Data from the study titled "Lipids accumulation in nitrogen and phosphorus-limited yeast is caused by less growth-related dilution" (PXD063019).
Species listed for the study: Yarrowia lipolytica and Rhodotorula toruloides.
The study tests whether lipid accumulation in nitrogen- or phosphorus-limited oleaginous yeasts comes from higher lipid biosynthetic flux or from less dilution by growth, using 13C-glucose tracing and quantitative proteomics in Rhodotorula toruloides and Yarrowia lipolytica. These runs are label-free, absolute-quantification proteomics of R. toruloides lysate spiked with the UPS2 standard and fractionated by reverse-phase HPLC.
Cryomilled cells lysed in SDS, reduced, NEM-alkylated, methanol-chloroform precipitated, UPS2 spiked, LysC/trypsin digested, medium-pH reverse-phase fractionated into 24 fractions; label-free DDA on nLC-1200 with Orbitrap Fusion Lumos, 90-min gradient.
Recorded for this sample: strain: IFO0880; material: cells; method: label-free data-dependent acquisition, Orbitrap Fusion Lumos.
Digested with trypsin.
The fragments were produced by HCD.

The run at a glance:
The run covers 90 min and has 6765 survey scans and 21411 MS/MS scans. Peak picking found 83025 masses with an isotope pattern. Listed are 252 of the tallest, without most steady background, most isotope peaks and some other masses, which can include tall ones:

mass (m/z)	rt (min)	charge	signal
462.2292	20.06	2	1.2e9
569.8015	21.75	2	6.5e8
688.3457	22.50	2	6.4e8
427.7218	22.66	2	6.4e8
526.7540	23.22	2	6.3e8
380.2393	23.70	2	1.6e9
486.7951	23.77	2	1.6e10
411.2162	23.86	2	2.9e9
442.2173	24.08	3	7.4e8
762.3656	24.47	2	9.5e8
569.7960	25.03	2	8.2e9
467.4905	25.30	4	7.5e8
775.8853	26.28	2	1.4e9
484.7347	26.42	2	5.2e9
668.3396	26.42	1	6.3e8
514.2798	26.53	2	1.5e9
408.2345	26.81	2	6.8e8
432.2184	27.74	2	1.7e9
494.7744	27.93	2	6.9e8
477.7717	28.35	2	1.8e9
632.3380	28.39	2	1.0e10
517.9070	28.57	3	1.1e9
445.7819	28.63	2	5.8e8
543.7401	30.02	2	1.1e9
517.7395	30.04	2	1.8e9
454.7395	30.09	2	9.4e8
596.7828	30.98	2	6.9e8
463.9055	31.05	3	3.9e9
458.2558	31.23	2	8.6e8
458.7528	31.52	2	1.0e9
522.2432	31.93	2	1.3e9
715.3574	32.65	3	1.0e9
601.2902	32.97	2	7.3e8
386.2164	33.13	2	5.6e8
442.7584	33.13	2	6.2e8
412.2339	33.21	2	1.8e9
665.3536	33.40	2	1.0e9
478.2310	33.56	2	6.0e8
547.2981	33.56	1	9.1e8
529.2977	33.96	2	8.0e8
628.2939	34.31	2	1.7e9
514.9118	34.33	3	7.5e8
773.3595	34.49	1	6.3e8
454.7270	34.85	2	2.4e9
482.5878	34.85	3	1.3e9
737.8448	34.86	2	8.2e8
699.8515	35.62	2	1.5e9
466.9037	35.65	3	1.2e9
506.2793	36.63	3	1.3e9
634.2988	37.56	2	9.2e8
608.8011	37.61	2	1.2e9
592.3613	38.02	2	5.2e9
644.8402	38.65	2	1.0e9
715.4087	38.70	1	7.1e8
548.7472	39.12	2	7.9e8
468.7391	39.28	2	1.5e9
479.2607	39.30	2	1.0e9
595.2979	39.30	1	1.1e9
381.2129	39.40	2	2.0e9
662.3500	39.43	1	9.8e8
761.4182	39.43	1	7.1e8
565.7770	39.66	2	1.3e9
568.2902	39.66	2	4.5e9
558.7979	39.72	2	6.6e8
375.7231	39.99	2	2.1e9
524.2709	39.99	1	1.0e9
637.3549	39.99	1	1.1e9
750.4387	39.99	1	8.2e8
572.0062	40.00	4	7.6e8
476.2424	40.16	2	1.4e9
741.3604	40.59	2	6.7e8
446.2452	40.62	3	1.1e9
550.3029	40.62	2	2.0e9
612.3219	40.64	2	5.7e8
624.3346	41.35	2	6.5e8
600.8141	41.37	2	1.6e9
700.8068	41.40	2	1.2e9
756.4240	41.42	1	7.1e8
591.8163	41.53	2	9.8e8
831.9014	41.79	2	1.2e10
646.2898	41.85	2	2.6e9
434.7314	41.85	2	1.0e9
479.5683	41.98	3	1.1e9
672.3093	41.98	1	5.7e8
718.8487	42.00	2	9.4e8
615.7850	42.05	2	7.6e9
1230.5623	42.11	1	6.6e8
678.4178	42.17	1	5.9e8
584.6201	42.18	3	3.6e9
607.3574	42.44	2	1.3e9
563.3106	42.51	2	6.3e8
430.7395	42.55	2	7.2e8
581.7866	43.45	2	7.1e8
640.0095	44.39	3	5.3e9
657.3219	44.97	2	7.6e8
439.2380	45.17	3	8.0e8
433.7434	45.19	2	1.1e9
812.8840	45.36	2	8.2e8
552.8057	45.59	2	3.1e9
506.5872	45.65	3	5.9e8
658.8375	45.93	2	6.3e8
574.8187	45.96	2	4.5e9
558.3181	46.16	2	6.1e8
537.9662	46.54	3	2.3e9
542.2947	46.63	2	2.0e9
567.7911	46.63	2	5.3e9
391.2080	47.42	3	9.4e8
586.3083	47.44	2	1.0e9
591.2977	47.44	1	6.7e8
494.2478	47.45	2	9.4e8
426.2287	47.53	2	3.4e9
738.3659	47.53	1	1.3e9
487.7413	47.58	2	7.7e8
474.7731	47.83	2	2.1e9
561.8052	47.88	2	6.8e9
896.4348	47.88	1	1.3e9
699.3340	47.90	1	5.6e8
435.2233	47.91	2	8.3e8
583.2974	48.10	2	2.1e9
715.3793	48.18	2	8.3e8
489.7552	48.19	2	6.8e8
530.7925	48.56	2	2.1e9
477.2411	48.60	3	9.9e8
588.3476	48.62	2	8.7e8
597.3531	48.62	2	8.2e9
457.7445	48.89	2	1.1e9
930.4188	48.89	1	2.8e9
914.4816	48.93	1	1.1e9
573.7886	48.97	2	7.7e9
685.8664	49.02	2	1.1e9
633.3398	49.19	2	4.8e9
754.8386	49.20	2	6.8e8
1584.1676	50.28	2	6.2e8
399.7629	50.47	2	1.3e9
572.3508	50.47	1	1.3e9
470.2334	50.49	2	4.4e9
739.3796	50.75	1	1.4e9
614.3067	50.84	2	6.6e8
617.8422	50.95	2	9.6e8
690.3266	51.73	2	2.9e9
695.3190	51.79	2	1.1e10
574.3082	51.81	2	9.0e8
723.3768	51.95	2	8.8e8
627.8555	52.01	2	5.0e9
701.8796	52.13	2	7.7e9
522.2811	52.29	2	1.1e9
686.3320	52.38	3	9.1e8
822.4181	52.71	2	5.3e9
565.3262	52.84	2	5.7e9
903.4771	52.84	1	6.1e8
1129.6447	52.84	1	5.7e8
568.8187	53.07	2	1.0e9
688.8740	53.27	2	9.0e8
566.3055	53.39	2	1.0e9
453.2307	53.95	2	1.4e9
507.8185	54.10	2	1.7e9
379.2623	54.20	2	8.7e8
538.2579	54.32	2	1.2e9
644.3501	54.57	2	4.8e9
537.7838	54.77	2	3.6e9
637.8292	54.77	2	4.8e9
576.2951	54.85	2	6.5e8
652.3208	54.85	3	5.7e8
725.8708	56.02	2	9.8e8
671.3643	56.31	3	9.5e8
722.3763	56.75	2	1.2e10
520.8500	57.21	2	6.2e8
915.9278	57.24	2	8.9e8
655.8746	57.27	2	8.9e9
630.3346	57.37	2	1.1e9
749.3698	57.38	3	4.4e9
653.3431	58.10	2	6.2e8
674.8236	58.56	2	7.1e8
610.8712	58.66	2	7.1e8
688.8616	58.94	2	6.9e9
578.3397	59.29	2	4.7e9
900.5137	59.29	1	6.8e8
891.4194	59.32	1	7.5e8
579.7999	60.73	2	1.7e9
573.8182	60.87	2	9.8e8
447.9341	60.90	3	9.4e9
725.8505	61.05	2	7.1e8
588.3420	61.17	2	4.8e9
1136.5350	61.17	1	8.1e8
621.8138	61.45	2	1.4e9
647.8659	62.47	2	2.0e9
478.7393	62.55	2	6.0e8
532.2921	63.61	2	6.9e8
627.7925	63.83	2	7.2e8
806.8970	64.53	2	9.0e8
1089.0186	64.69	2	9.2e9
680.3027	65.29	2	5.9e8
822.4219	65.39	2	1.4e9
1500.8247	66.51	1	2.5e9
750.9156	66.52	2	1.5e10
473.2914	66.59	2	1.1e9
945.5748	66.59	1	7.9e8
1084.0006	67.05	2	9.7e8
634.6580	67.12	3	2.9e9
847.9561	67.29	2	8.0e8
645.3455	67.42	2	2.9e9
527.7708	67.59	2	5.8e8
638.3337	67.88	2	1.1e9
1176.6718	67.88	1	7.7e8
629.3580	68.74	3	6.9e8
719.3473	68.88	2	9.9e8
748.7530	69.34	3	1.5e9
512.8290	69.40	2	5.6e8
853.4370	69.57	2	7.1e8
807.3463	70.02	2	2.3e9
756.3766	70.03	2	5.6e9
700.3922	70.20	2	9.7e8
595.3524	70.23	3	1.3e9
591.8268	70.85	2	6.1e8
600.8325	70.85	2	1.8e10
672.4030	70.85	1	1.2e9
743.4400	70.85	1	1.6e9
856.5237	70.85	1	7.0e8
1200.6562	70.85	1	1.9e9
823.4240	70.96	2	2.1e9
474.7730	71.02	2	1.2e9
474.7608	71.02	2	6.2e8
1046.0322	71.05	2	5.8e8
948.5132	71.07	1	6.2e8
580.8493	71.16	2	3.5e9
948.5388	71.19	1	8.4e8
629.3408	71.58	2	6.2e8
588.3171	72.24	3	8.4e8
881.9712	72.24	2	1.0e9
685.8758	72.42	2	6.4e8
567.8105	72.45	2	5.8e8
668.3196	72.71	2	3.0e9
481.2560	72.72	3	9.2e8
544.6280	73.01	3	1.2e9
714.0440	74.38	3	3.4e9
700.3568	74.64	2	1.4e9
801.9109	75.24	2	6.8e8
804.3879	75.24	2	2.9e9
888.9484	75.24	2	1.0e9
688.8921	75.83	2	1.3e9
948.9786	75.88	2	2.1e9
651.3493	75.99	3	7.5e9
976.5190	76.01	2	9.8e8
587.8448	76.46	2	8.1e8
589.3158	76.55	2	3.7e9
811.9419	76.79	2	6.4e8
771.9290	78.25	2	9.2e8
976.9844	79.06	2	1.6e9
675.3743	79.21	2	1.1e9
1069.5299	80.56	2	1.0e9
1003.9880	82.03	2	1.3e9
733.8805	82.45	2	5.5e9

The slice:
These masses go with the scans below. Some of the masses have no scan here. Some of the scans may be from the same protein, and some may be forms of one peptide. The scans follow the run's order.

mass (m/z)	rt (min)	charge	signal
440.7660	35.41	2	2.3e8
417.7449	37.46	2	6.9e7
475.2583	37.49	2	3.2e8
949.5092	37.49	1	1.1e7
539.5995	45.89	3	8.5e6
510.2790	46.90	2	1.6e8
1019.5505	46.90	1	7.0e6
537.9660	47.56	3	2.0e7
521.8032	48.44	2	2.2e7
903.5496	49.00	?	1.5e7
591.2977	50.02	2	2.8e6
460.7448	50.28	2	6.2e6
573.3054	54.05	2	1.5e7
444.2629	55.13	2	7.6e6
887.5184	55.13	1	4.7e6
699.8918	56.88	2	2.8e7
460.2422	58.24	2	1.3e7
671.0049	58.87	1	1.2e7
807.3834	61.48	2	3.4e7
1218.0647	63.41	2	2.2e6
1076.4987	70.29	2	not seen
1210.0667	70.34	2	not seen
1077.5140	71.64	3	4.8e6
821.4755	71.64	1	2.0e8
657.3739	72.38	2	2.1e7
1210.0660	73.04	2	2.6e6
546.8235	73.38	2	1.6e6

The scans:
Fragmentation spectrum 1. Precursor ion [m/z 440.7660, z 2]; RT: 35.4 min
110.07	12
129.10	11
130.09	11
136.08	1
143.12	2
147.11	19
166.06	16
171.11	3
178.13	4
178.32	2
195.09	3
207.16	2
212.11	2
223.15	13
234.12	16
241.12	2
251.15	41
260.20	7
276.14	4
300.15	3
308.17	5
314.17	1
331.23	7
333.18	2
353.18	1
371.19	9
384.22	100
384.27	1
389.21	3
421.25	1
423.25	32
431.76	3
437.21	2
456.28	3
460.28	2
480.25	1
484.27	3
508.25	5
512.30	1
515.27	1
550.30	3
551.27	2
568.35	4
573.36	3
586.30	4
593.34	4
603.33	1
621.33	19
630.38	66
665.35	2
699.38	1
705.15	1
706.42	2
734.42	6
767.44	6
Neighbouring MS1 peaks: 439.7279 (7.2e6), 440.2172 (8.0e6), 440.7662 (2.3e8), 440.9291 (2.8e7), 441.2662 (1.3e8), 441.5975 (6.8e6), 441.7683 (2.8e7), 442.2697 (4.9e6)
Proposed peptide: LHGLEALK
Estimated confidence: near certain, 99%
Competing matches: n/a
Source protein: T-complex protein 1 subunit epsilon (FGENESH: predicted gene_17.4, A0A0K3CS15)
What each peak is:
147.11 → y1
260.20 → y2
331.23 → y3
460.28 → y4
573.36 → y5
630.38 → y6
767.44 → y7
384.22 → y7 2+
251.15 → b2
308.17 → b3
421.25 → b4
550.30 → b5
621.33 → b6
734.42 → b7
129.10 → y1-H2O
130.09 → y1-NH3
603.33 → b6-H2O
223.15 → a2
593.34 → a6
706.42 → a7
431.76 → prec-H2O 2+
143.12 → internal GL-CO
171.11 → internal GL
195.09 → internal HG
300.15 → internal GLE
314.17 → internal LEA
371.19 → internal GLEA
437.21 → internal HGLE
110.07 → immonium H

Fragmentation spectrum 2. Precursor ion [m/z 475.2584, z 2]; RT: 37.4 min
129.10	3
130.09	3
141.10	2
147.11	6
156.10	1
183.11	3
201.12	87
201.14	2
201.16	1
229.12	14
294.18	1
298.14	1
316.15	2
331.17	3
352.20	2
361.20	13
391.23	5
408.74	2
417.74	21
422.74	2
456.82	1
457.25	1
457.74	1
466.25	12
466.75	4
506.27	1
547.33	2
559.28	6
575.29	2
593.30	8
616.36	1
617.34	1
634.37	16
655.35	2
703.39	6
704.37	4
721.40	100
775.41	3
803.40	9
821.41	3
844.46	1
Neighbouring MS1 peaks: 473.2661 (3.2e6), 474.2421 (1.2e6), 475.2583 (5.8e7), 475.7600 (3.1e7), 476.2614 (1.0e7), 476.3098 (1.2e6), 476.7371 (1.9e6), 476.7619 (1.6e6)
Proposed peptide: DLSSRPFK
Estimated confidence: near certain, 99%
Competing matches: n/a
Source protein: Thioredoxin reductase (AAT19DRAFT_9688, A0A2T0A2V4)
What each peak is:
147.11 → y1
294.18 → y2
391.23 → y3
547.33 → y4
634.37 → y5
721.40 → y6
361.20 → y6 2+
417.74 → y7 2+
229.12 → b2
316.15 → b3
559.28 → b5
803.40 → b7
129.10 → y1-H2O
130.09 → y1-NH3
616.36 → y5-H2O
617.34 → y5-NH3
703.39 → y6-H2O
704.37 → y6-NH3
352.20 → y6-H2O 2+
408.74 → y7-H2O 2+
298.14 → b3-H2O
201.12 → a2
775.41 → a7
466.25 → prec-H2O 2+
466.75 → prec-NH3 2+
331.17 → internal SSR

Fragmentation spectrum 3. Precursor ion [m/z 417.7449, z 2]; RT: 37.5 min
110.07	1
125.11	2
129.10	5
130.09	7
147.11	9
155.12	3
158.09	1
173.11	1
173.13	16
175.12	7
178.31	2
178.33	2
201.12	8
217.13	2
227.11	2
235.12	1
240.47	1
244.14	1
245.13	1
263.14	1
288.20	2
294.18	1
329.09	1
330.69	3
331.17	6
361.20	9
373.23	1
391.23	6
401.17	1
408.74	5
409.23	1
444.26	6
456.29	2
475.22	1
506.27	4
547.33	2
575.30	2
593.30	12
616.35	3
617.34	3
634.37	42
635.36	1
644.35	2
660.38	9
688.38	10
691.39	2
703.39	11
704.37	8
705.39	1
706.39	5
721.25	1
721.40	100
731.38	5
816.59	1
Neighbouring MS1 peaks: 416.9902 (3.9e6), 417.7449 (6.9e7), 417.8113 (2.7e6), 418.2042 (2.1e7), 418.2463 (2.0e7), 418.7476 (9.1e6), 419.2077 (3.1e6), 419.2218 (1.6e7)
Compared with scan 2, the neutral mass is about 115.03 Da lighter. The peaks in common include scan 2's y1, y2, y3, y4, y5, y6 and y6 2+. Shifted by that mass: scan 2's b3 to 201.12 (b2 here), b5 to 444.26 (b4 here), b7 to 688.38 (b6 here).
Proposed peptide: LSSRPFK
Estimated confidence: near certain, 99%
Competing matches: n/a
Source protein: Thioredoxin reductase (AAT19DRAFT_9688, A0A2T0A2V4)
What each peak is:
147.11 → y1
294.18 → y2
391.23 → y3
547.33 → y4
634.37 → y5
721.40 → y6
361.20 → y6 2+
201.12 → b2
444.26 → b4
688.38 → b6
129.10 → y1-H2O
130.09 → y1-NH3
616.35 → y5-H2O
617.34 → y5-NH3
703.39 → y6-H2O
704.37 → y6-NH3
173.13 → a2
660.38 → a6
408.74 → prec-H2O 2+
409.23 → prec-NH3 2+
217.13 → internal PF-CO
244.14 → internal SR
245.13 → internal PF
331.17 → internal SSR

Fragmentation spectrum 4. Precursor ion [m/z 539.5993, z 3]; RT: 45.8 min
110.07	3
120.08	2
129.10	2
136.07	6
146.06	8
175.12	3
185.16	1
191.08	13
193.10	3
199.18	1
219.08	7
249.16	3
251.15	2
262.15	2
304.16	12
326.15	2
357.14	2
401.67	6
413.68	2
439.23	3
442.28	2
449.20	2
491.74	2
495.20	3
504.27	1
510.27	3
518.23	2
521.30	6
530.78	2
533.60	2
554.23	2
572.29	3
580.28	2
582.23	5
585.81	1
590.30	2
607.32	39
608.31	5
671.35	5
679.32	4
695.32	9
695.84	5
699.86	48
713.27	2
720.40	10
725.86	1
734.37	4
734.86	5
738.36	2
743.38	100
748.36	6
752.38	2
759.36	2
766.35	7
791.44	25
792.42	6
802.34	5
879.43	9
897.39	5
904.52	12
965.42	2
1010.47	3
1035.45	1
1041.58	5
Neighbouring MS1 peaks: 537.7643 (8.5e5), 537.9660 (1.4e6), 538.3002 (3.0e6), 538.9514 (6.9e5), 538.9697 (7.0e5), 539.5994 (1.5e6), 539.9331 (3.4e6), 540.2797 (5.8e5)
Proposed peptide: MSGGNEHLALPAYTR
Estimated confidence: near certain, 99%
Competing matches: n/a
Source protein: Proteophosphoglycan ppg4 (AAT19DRAFT_14989, A0A2T0A9N4)
What each peak is:
175.12 → y1
439.23 → y3
510.27 → y4
607.32 → y5
304.16 → y5 2+
720.40 → y6
791.44 → y7
904.52 → y8
1041.58 → y9
521.30 → y9 2+
585.81 → y10 2+
671.35 → y12 2+
699.86 → y13 2+
743.38 → y14 2+
219.08 → b2
713.27 → b7
357.14 → b7 2+
413.68 → b8 2+
897.39 → b9
449.20 → b9 2+
1010.47 → b10
590.30 → y5-NH3
734.37 → y14-H2O 2+
734.86 → y14-NH3 2+
191.08 → a2
533.60 → prec-H2O 3+
251.15 → internal HL
110.07 → immonium H
136.07 → immonium Y

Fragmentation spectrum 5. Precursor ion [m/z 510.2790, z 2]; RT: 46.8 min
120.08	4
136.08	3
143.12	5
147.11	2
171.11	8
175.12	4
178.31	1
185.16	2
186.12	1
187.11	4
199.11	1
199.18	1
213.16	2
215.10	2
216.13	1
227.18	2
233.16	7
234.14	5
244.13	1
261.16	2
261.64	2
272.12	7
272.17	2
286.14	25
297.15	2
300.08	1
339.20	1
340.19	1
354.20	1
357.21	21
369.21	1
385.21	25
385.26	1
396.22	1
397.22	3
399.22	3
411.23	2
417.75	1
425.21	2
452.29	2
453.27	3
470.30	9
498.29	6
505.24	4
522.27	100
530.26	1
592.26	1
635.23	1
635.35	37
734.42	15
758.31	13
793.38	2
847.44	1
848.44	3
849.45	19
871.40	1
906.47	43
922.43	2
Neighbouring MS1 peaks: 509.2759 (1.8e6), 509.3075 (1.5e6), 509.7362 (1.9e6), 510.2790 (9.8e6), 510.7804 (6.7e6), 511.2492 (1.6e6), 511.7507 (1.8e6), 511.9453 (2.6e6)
Proposed peptide: IGDVIPYSR
Estimated confidence: near certain, 99%
Competing matches: n/a
Source protein: T-complex protein 1 subunit epsilon (FGENESH: predicted gene_17.4, A0A0K3CS15)
What each peak is:
175.12 → y1
425.21 → y3
522.27 → y4
261.64 → y4 2+
635.35 → y5
734.42 → y6
849.45 → y7
906.47 → y8
171.11 → b2
286.14 → b3
385.21 → b4
498.29 → b5
505.24 → y4-NH3
143.12 → a2
357.21 → a4
470.30 → a5
185.16 → internal VI-CO
187.11 → internal DV-CO
213.16 → internal VI
215.10 → internal DV
272.12 → internal GDV
136.08 → immonium Y

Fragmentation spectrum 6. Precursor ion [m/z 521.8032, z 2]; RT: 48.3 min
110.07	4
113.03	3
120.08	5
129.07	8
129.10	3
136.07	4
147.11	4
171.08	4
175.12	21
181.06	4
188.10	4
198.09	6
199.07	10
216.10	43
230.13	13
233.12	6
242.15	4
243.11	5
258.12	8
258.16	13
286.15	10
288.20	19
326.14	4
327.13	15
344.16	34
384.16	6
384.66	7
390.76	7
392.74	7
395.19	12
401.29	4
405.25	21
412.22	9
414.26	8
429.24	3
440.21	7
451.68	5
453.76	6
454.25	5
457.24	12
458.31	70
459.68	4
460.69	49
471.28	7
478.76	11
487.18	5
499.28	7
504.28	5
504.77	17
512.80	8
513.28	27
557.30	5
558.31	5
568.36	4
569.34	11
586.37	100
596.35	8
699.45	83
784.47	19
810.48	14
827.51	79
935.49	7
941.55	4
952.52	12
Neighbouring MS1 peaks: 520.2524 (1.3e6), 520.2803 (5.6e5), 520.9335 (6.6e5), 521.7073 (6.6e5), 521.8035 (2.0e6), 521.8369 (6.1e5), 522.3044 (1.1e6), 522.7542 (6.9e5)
Proposed peptide: TNQLQGLIR
Estimated confidence: near certain, 99%
Competing matches: n/a
Source protein: mRNA m(6)A methyltransferase (AAT19DRAFT_12773, A0A2T0ACM2)
What each peak is:
175.12 → y1
288.20 → y2
401.29 → y3
458.31 → y4
586.37 → y5
699.45 → y6
827.51 → y7
414.26 → y7 2+
941.55 → y8
471.28 → y8 2+
216.10 → b2
344.16 → b3
457.24 → b4
569.34 → y5-NH3
810.48 → y7-NH3
198.09 → b2-H2O
199.07 → b2-NH3
326.14 → b3-H2O
327.13 → b3-NH3
440.21 → b4-NH3
188.10 → a2
429.24 → a4
512.80 → prec-H2O 2+
513.28 → prec-NH3 2+
242.15 → internal QL
243.11 → internal NQ

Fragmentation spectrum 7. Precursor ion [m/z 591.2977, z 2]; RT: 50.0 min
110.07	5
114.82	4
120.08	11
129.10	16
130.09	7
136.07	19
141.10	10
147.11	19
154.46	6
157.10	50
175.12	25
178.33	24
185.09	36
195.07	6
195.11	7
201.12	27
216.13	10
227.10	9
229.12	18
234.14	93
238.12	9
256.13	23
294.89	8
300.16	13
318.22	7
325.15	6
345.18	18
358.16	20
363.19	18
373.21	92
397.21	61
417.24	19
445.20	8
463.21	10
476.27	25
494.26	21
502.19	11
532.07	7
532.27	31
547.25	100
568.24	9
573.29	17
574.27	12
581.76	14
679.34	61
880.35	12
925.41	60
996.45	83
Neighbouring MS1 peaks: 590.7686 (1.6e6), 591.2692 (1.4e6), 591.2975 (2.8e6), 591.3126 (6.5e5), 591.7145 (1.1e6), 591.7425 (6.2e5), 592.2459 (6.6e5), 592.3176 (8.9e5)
Proposed peptide: not identified

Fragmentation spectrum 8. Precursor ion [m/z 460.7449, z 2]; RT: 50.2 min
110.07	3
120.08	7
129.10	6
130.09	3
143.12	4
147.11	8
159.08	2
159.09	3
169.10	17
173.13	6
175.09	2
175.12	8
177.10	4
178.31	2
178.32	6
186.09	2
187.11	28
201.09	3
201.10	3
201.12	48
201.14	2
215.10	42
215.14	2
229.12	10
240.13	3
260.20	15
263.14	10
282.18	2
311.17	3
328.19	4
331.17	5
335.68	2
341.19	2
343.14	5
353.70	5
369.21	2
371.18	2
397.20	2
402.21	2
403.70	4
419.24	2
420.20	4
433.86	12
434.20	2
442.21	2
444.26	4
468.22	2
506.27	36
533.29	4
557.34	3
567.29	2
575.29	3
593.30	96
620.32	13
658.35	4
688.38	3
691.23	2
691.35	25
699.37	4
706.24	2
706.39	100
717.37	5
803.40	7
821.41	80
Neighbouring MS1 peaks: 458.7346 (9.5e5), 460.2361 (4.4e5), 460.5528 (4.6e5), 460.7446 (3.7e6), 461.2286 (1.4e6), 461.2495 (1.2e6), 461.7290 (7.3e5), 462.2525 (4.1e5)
Proposed peptide: VDLSSRPF
Estimated confidence: near certain, 99%
Competing matches: n/a
Source protein: Thioredoxin reductase (AAT19DRAFT_9688, A0A2T0A2V4)
What each peak is:
263.14 → y2
419.24 → y3
506.27 → y4
593.30 → y5
706.39 → y6
353.70 → y6 2+
821.41 → y7
215.10 → b2
328.19 → b3
658.35 → b6
575.29 → y5-H2O
688.38 → y6-H2O
803.40 → y7-H2O
397.20 → b4-H2O
187.11 → a2
173.13 → internal LS-CO
201.12 → internal LS
229.12 → internal DL
331.17 → internal SSR
444.26 → internal LSSR
120.08 → immonium F

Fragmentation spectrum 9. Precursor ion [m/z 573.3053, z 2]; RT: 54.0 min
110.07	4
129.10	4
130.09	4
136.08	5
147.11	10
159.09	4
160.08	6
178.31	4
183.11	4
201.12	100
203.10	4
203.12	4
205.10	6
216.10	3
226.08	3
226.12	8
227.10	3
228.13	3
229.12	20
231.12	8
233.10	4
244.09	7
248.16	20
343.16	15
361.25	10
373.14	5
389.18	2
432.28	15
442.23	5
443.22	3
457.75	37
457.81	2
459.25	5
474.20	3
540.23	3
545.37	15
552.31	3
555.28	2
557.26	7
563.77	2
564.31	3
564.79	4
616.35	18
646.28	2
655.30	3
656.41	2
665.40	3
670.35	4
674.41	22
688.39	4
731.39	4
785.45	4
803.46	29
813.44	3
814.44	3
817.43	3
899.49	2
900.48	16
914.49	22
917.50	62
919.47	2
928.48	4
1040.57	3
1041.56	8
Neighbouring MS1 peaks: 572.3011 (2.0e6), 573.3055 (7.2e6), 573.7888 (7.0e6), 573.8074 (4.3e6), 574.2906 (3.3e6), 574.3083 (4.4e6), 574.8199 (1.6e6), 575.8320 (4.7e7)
Proposed peptide: DLNEELAITK
Estimated confidence: near certain, 99%
Competing matches: n/a
Source protein: NUDE domain-containing protein (AAT19DRAFT_14462, A0A2T0ABR4)
What each peak is:
147.11 → y1
248.16 → y2
361.25 → y3
432.28 → y4
545.37 → y5
674.41 → y6
803.46 → y7
917.50 → y8
459.25 → y8 2+
229.12 → b2
343.16 → b3
129.10 → y1-H2O
130.09 → y1-NH3
656.41 → y6-H2O
785.45 → y7-H2O
899.49 → y8-H2O
900.48 → y8-NH3
201.12 → a2
564.31 → prec-H2O 2+
564.79 → prec-NH3 2+
216.10 → internal NE-CO
226.08 → internal NE-H2O
228.13 → internal LN
244.09 → internal NE
373.14 → internal NEE
443.22 → internal EELA

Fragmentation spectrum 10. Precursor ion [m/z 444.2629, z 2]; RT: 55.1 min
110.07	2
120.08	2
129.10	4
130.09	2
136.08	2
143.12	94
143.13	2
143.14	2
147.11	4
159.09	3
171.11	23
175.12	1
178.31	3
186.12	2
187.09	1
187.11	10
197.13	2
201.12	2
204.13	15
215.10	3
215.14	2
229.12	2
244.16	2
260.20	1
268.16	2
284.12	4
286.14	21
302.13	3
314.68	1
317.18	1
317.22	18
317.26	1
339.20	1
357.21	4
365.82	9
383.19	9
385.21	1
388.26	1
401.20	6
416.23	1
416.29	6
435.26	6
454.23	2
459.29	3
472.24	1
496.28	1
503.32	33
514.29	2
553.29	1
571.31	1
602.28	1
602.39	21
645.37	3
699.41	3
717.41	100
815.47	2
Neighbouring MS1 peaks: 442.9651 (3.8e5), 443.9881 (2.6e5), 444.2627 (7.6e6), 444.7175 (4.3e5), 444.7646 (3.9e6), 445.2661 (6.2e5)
Proposed peptide: GLDVSVLGK
Estimated confidence: near certain, 99%
Competing matches: n/a
Source protein: mRNA m(6)A methyltransferase (AAT19DRAFT_12773, A0A2T0ACM2)
What each peak is:
147.11 → y1
204.13 → y2
317.22 → y3
416.29 → y4
503.32 → y5
602.39 → y6
717.41 → y7
171.11 → b2
286.14 → b3
385.21 → b4
472.24 → b5
571.31 → b6
129.10 → y1-H2O
130.09 → y1-NH3
186.12 → y2-H2O
187.11 → y2-NH3
699.41 → y7-H2O
454.23 → b5-H2O
553.29 → b6-H2O
143.12 → a2
357.21 → a4
435.26 → prec-H2O 2+
201.12 → internal LD-CO
215.10 → internal DV
229.12 → internal LD
284.12 → internal DVS-H2O
302.13 → internal DVS
401.20 → internal DVSV

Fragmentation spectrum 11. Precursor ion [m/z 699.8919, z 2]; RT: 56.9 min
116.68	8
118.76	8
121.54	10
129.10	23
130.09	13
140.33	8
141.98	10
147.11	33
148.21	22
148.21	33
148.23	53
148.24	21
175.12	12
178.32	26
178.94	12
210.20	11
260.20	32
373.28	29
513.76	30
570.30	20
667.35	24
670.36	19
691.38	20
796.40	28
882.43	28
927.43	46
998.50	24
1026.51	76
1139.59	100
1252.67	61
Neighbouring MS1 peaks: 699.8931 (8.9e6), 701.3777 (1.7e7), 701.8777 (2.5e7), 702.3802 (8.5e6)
Proposed peptide: RPQIGDEMVLLK
Estimated confidence: very likely, 90%
Competing matches: n/a
Source protein: Putative lipid metabolism-related protein (FGENESH: predicted gene_7.450, A0A0K3CEQ7)
What each peak is:
147.11 → y1
260.20 → y2
373.28 → y3
667.35 → b6
796.40 → b7
927.43 → b8
1026.51 → b9
513.76 → b9 2+
1139.59 → b10
570.30 → b10 2+
1252.67 → b11
129.10 → y1-H2O
130.09 → y1-NH3
691.38 → prec-NH3 2+

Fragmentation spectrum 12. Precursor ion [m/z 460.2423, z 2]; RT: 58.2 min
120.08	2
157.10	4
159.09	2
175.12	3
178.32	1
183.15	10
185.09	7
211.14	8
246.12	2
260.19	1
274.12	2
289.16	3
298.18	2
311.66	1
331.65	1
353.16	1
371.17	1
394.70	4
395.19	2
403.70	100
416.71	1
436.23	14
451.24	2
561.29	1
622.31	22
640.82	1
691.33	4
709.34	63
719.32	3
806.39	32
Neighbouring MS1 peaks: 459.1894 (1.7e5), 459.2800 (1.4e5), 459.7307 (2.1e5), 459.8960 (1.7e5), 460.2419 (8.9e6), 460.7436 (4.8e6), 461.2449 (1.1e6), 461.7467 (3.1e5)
Proposed peptide: LPSWFNR
Estimated confidence: near certain, 99%
Competing matches: n/a
Source protein: mRNA m(6)A methyltransferase (AAT19DRAFT_12773, A0A2T0ACM2)
What each peak is:
175.12 → y1
289.16 → y2
436.23 → y3
622.31 → y4
311.66 → y4 2+
709.34 → y5
806.39 → y6
403.70 → y6 2+
211.14 → b2
298.18 → b3
691.33 → y5-H2O
394.70 → y6-H2O 2+
395.19 → y6-NH3 2+
183.15 → a2
451.24 → prec-H2O 2+
157.10 → internal PS-CO
185.09 → internal PS
246.12 → internal SW-CO
274.12 → internal SW
353.16 → internal PSW-H2O
371.17 → internal PSW
120.08 → immonium F
159.09 → immonium W

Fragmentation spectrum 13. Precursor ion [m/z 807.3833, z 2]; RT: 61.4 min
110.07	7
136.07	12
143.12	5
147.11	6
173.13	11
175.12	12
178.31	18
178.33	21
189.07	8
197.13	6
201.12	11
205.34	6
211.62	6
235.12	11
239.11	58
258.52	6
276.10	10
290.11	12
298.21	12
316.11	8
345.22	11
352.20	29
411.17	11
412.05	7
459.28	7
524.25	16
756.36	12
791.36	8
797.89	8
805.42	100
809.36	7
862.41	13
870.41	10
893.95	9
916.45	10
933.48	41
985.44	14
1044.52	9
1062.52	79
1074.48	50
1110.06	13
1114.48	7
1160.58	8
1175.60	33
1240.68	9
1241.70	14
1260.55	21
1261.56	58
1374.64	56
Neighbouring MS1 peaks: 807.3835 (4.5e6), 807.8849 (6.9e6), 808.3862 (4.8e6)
Proposed peptide: MGSYLEQPTFDAVR
Estimated confidence: near certain, 99%
Competing matches: n/a
Source protein: Xylanolytic transcriptional activator regulatory domain-containing protein (AAT19DRAFT_15352, A0A2T0A708)
What each peak is:
175.12 → y1
345.22 → y3
805.42 → y7
933.48 → y8
1062.52 → y9
1175.60 → y10
189.07 → b2
276.10 → b3
809.36 → b7
916.45 → y8-NH3
136.07 → immonium Y

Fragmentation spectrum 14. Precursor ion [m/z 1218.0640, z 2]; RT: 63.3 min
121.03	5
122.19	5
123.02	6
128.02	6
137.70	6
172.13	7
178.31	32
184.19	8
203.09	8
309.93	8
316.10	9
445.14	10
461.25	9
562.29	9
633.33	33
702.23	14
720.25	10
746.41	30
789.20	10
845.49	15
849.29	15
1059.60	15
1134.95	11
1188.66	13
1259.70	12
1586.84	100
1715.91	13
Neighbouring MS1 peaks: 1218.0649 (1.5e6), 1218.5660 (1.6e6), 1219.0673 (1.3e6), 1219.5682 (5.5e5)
Proposed peptide: EGM[Oxidation]EQEEPETAETLVIATGASAR
Estimated confidence: very likely, 90%
Competing matches: n/a
Source protein: Thioredoxin reductase (AAT19DRAFT_9688, A0A2T0A2V4)
What each peak is:
461.25 → y5
562.29 → y6
633.33 → y7
746.41 → y8
845.49 → y9
1059.60 → y11
1188.66 → y12
1259.70 → y13
1586.84 → y16
720.25 → b6
849.29 → b7
316.10 → b3-H2O
445.14 → b4-H2O
702.23 → b6-H2O

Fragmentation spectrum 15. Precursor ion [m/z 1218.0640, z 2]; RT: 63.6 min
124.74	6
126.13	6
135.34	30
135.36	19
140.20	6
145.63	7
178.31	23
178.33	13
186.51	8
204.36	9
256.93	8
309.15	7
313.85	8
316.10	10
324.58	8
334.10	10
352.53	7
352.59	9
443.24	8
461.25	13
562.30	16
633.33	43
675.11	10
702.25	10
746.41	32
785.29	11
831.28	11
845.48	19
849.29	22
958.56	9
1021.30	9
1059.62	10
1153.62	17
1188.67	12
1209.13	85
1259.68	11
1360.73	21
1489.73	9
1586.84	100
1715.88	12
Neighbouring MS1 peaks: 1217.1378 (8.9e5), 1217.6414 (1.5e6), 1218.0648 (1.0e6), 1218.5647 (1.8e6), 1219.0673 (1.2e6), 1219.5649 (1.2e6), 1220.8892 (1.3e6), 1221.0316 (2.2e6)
The same precursor as scan 14 and at about the same time. The peaks in common include that scan's y6, y7, y8, y9, y11, y12, y13 and y16.
Proposed peptide: EGM[Oxidation]EQEEPETAETLVIATGASAR
Estimated confidence: near certain, 99%
Competing matches: n/a
Source protein: Thioredoxin reductase (AAT19DRAFT_9688, A0A2T0A2V4)
What each peak is:
461.25 → y5
562.30 → y6
633.33 → y7
746.41 → y8
845.48 → y9
958.56 → y10
1059.62 → y11
1188.67 → y12
1259.68 → y13
1360.73 → y14
1586.84 → y16
1715.88 → y17
334.10 → b3
849.29 → b7
443.24 → y5-H2O
316.10 → b3-H2O
702.25 → b6-H2O
785.29 → b7-CH4SO
831.28 → b7-H2O

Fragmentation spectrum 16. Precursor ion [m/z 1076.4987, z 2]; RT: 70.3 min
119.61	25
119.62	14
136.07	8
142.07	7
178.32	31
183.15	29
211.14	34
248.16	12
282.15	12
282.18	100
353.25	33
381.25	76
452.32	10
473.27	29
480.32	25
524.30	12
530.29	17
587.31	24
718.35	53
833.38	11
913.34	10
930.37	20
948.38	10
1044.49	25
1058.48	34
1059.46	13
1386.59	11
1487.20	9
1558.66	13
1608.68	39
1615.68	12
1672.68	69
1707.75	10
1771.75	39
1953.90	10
Proposed peptide: PLAVVGGGDSAC[Nethylmaleimide]EEAM[Oxidation]YLTK
Estimated confidence: very likely, 90%
Competing matches: n/a
Source protein: Thioredoxin reductase (AAT19DRAFT_9688, A0A2T0A2V4)
What each peak is:
248.16 → y2
524.30 → y4
1386.59 → y11
1615.68 → y14
1672.68 → y15
1771.75 → y16
211.14 → b2
282.18 → b3
381.25 → b4
480.32 → b5
1608.68 → y15-CH4SO
1707.75 → y16-CH4SO
183.15 → a2
353.25 → a4
452.32 → a5
1044.49 → prec-CH4SO 2+
136.07 → immonium Y

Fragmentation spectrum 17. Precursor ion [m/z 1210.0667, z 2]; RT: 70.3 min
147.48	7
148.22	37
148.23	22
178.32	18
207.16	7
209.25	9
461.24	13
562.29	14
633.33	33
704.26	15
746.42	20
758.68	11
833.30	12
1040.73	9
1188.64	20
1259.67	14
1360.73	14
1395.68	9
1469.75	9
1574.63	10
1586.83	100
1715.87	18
Against scan 14, the neutral mass is about 15.99 Da lighter. Shared peaks include that scan's y5, y6, y7, y8, y12 and y16. Shifted by that mass: that scan's b6 to 704.26, b7 to 833.30.
Proposed peptide: EGMEQEEPETAETLVIATGASAR
Estimated confidence: very likely, 90%
Competing matches: n/a
Source protein: Thioredoxin reductase (AAT19DRAFT_9688, A0A2T0A2V4)
What each peak is:
461.24 → y5
562.29 → y6
633.33 → y7
746.42 → y8
1188.64 → y12
1259.67 → y13
1360.73 → y14
1586.83 → y16
1715.87 → y17
704.26 → b6
833.30 → b7
1574.63 → b14

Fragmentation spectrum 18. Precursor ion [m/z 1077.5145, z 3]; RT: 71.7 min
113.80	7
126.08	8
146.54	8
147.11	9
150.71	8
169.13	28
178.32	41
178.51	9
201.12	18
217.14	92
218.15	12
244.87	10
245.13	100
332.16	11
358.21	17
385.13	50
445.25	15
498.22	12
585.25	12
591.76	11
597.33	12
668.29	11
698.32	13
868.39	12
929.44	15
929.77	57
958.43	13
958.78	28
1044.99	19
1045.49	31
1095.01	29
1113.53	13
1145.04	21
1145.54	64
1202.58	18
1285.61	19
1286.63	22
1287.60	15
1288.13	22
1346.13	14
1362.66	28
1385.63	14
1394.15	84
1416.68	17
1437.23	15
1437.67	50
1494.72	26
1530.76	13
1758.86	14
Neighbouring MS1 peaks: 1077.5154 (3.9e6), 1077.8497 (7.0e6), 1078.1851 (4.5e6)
Proposed peptide: IMISPDGDITVTNDGATIMGQM[Oxidation]QVEHEIAK
Estimated confidence: very likely, 85%
Competing matches: n/a
Source protein: T-complex protein 1 subunit epsilon (FGENESH: predicted gene_17.4, A0A0K3CS15)
What each peak is:
147.11 → y1
218.15 → y2
597.33 → y5
1285.61 → y11
1416.68 → y12
1758.86 → y16
1044.99 → y19 2+
1145.04 → y21 2+
1287.60 → y24 2+
245.13 → b2
358.21 → b3
445.25 → b4
201.12 → y2-NH3
217.14 → a2
332.16 → internal MIS
385.13 → internal PDGD
498.22 → internal PDGDI
1045.49 → y19 2+ 13C

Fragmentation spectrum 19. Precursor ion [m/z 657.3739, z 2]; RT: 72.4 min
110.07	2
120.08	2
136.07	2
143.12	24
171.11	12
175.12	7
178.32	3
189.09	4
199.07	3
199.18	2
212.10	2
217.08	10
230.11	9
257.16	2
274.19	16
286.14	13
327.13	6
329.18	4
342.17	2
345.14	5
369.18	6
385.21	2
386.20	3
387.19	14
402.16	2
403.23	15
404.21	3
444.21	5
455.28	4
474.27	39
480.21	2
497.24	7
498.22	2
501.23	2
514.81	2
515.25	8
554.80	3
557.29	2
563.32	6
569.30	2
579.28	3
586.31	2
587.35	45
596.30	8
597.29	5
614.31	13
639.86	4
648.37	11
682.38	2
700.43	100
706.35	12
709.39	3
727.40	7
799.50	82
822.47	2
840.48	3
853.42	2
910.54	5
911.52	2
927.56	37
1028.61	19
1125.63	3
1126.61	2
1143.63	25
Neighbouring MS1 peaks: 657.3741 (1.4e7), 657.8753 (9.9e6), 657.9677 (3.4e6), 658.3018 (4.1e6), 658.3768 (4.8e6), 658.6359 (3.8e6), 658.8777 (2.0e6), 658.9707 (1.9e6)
Proposed peptide: GLDTQVLLAEVR
Estimated confidence: near certain, 99%
Competing matches: n/a
Source protein: mRNA m(6)A methyltransferase (AAT19DRAFT_12773, A0A2T0ACM2)
What each peak is:
175.12 → y1
274.19 → y2
403.23 → y3
474.27 → y4
587.35 → y5
700.43 → y6
799.50 → y7
927.56 → y8
1028.61 → y9
514.81 → y9 2+
1143.63 → y10
171.11 → b2
286.14 → b3
387.19 → b4
515.25 → b5
614.31 → b6
727.40 → b7
840.48 → b8
911.52 → b9
257.16 → y2-NH3
386.20 → y3-NH3
910.54 → y8-NH3
455.28 → y8-H2O 2+
1125.63 → y10-H2O
1126.61 → y10-NH3
563.32 → y10-H2O 2+
369.18 → b4-H2O
497.24 → b5-H2O
498.22 → b5-NH3
596.30 → b6-H2O
597.29 → b6-NH3
709.39 → b7-H2O
822.47 → b8-H2O
143.12 → a2
648.37 → prec-H2O 2+
189.09 → internal DT-CO
199.07 → internal DT-H2O
212.10 → internal TQ-H2O
217.08 → internal DT
230.11 → internal TQ
327.13 → internal DTQ-H2O
329.18 → internal TQV
345.14 → internal DTQ
444.21 → internal DTQV

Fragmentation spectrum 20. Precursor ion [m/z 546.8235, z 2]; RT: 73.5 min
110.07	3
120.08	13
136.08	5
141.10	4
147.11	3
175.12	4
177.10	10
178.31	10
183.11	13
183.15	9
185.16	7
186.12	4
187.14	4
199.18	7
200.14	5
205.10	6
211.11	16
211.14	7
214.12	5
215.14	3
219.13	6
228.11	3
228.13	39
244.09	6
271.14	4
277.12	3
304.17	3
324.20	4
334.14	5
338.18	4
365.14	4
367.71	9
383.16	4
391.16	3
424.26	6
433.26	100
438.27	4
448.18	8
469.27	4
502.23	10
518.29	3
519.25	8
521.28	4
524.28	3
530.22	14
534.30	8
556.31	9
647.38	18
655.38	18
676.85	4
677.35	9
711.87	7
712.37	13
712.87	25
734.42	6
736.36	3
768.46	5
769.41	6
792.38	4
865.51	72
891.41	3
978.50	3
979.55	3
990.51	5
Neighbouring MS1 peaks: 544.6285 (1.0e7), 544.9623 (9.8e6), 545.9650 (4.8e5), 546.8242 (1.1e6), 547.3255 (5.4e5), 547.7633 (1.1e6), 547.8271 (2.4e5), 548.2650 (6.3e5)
Proposed peptide: unidentified

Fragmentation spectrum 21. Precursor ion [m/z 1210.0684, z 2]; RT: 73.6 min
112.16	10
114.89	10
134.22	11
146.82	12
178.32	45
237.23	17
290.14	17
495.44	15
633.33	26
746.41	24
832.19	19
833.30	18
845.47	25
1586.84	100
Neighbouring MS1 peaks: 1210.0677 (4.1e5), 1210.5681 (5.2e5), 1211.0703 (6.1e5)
Same precursor as scan 17, but 3 min later. The peaks in common include scan 17's b7, y7, y8 and y16.
Proposed peptide: EGMEQEEPETAETLVIATGASAR
Estimated confidence: toss-up, 60%
Competing matches: n/a
Source protein: Thioredoxin reductase (AAT19DRAFT_9688, A0A2T0A2V4), if the peptide is right
What each peak is:
633.33 → y7
746.41 → y8
845.47 → y9
1586.84 → y16
833.30 → b7

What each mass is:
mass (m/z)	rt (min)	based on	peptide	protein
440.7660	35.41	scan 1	LHGLEALK	T-complex protein 1 subunit epsilon (A0A0K3CS15)
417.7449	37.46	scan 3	LSSRPFK	Thioredoxin reductase (A0A2T0A2V4)
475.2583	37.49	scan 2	DLSSRPFK	Thioredoxin reductase (A0A2T0A2V4)
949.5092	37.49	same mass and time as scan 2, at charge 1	DLSSRPFK	Thioredoxin reductase (A0A2T0A2V4)
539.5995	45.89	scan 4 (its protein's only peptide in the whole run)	MSGGNEHLALPAYTR	Proteophosphoglycan ppg4 (A0A2T0A9N4) (rests on one peptide)
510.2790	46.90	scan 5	IGDVIPYSR	T-complex protein 1 subunit epsilon (A0A0K3CS15)
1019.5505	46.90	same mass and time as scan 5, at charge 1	IGDVIPYSR	T-complex protein 1 subunit epsilon (A0A0K3CS15)
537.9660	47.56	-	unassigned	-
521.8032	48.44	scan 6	TNQLQGLIR	mRNA m(6)A methyltransferase (A0A2T0ACM2)
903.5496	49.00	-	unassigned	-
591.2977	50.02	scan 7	unassigned	-
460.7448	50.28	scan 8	VDLSSRPF	Thioredoxin reductase (A0A2T0A2V4)
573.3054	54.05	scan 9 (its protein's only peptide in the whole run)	DLNEELAITK	NUDE domain-containing protein (A0A2T0ABR4) (rests on one peptide)
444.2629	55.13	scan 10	GLDVSVLGK	mRNA m(6)A methyltransferase (A0A2T0ACM2)
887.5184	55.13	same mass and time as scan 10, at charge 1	GLDVSVLGK	mRNA m(6)A methyltransferase (A0A2T0ACM2)
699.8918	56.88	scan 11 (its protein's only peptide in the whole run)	RPQIGDEMVLLK	Putative lipid metabolism-related protein (A0A0K3CEQ7) (rests on one peptide)
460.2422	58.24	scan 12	LPSWFNR	mRNA m(6)A methyltransferase (A0A2T0ACM2)
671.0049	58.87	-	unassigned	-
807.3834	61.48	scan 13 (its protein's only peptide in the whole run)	MGSYLEQPTFDAVR	Xylanolytic transcriptional activator regulatory domain-containing protein (A0A2T0A708) (rests on one peptide)
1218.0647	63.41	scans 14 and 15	EGM[Oxidation]EQEEPETAETLVIATGASAR	Thioredoxin reductase (A0A2T0A2V4)
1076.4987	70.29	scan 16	PLAVVGGGDSAC[Nethylmaleimide]EEAM[Oxidation]YLTK	Thioredoxin reductase (A0A2T0A2V4)
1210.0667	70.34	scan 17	EGMEQEEPETAETLVIATGASAR	Thioredoxin reductase (A0A2T0A2V4)
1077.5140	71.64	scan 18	IMISPDGDITVTNDGATIMGQM[Oxidation]QVEHEIAK	T-complex protein 1 subunit epsilon (A0A0K3CS15)
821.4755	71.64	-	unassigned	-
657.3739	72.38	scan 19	GLDTQVLLAEVR	mRNA m(6)A methyltransferase (A0A2T0ACM2)
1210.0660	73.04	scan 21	EGMEQEEPETAETLVIATGASAR (uncertain)	Thioredoxin reductase (A0A2T0A2V4), if the peptide is right
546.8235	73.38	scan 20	unassigned	-

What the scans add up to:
- Scans 1, 5 and 18: 3 peptides of T-complex protein 1 subunit epsilon (FGENESH: predicted gene_17.4, A0A0K3CS15). These scans cover residues 31-38, 63-92 and 154-162 of its 548 residues.
- Scans 2, 3, 8, 14, 15, 16 and 17: 5 peptides of Thioredoxin reductase (AAT19DRAFT_9688, A0A2T0A2V4). These scans cover residues 175-183, 187-209 and 241-260 of its 407 residues. Scan 21 may belong here too.
- Scans 6, 10, 12 and 19: 4 peptides of mRNA m(6)A methyltransferase (AAT19DRAFT_12773, A0A2T0ACM2). These scans cover residues 147-155, 228-236 and 267-285 of its 374 residues.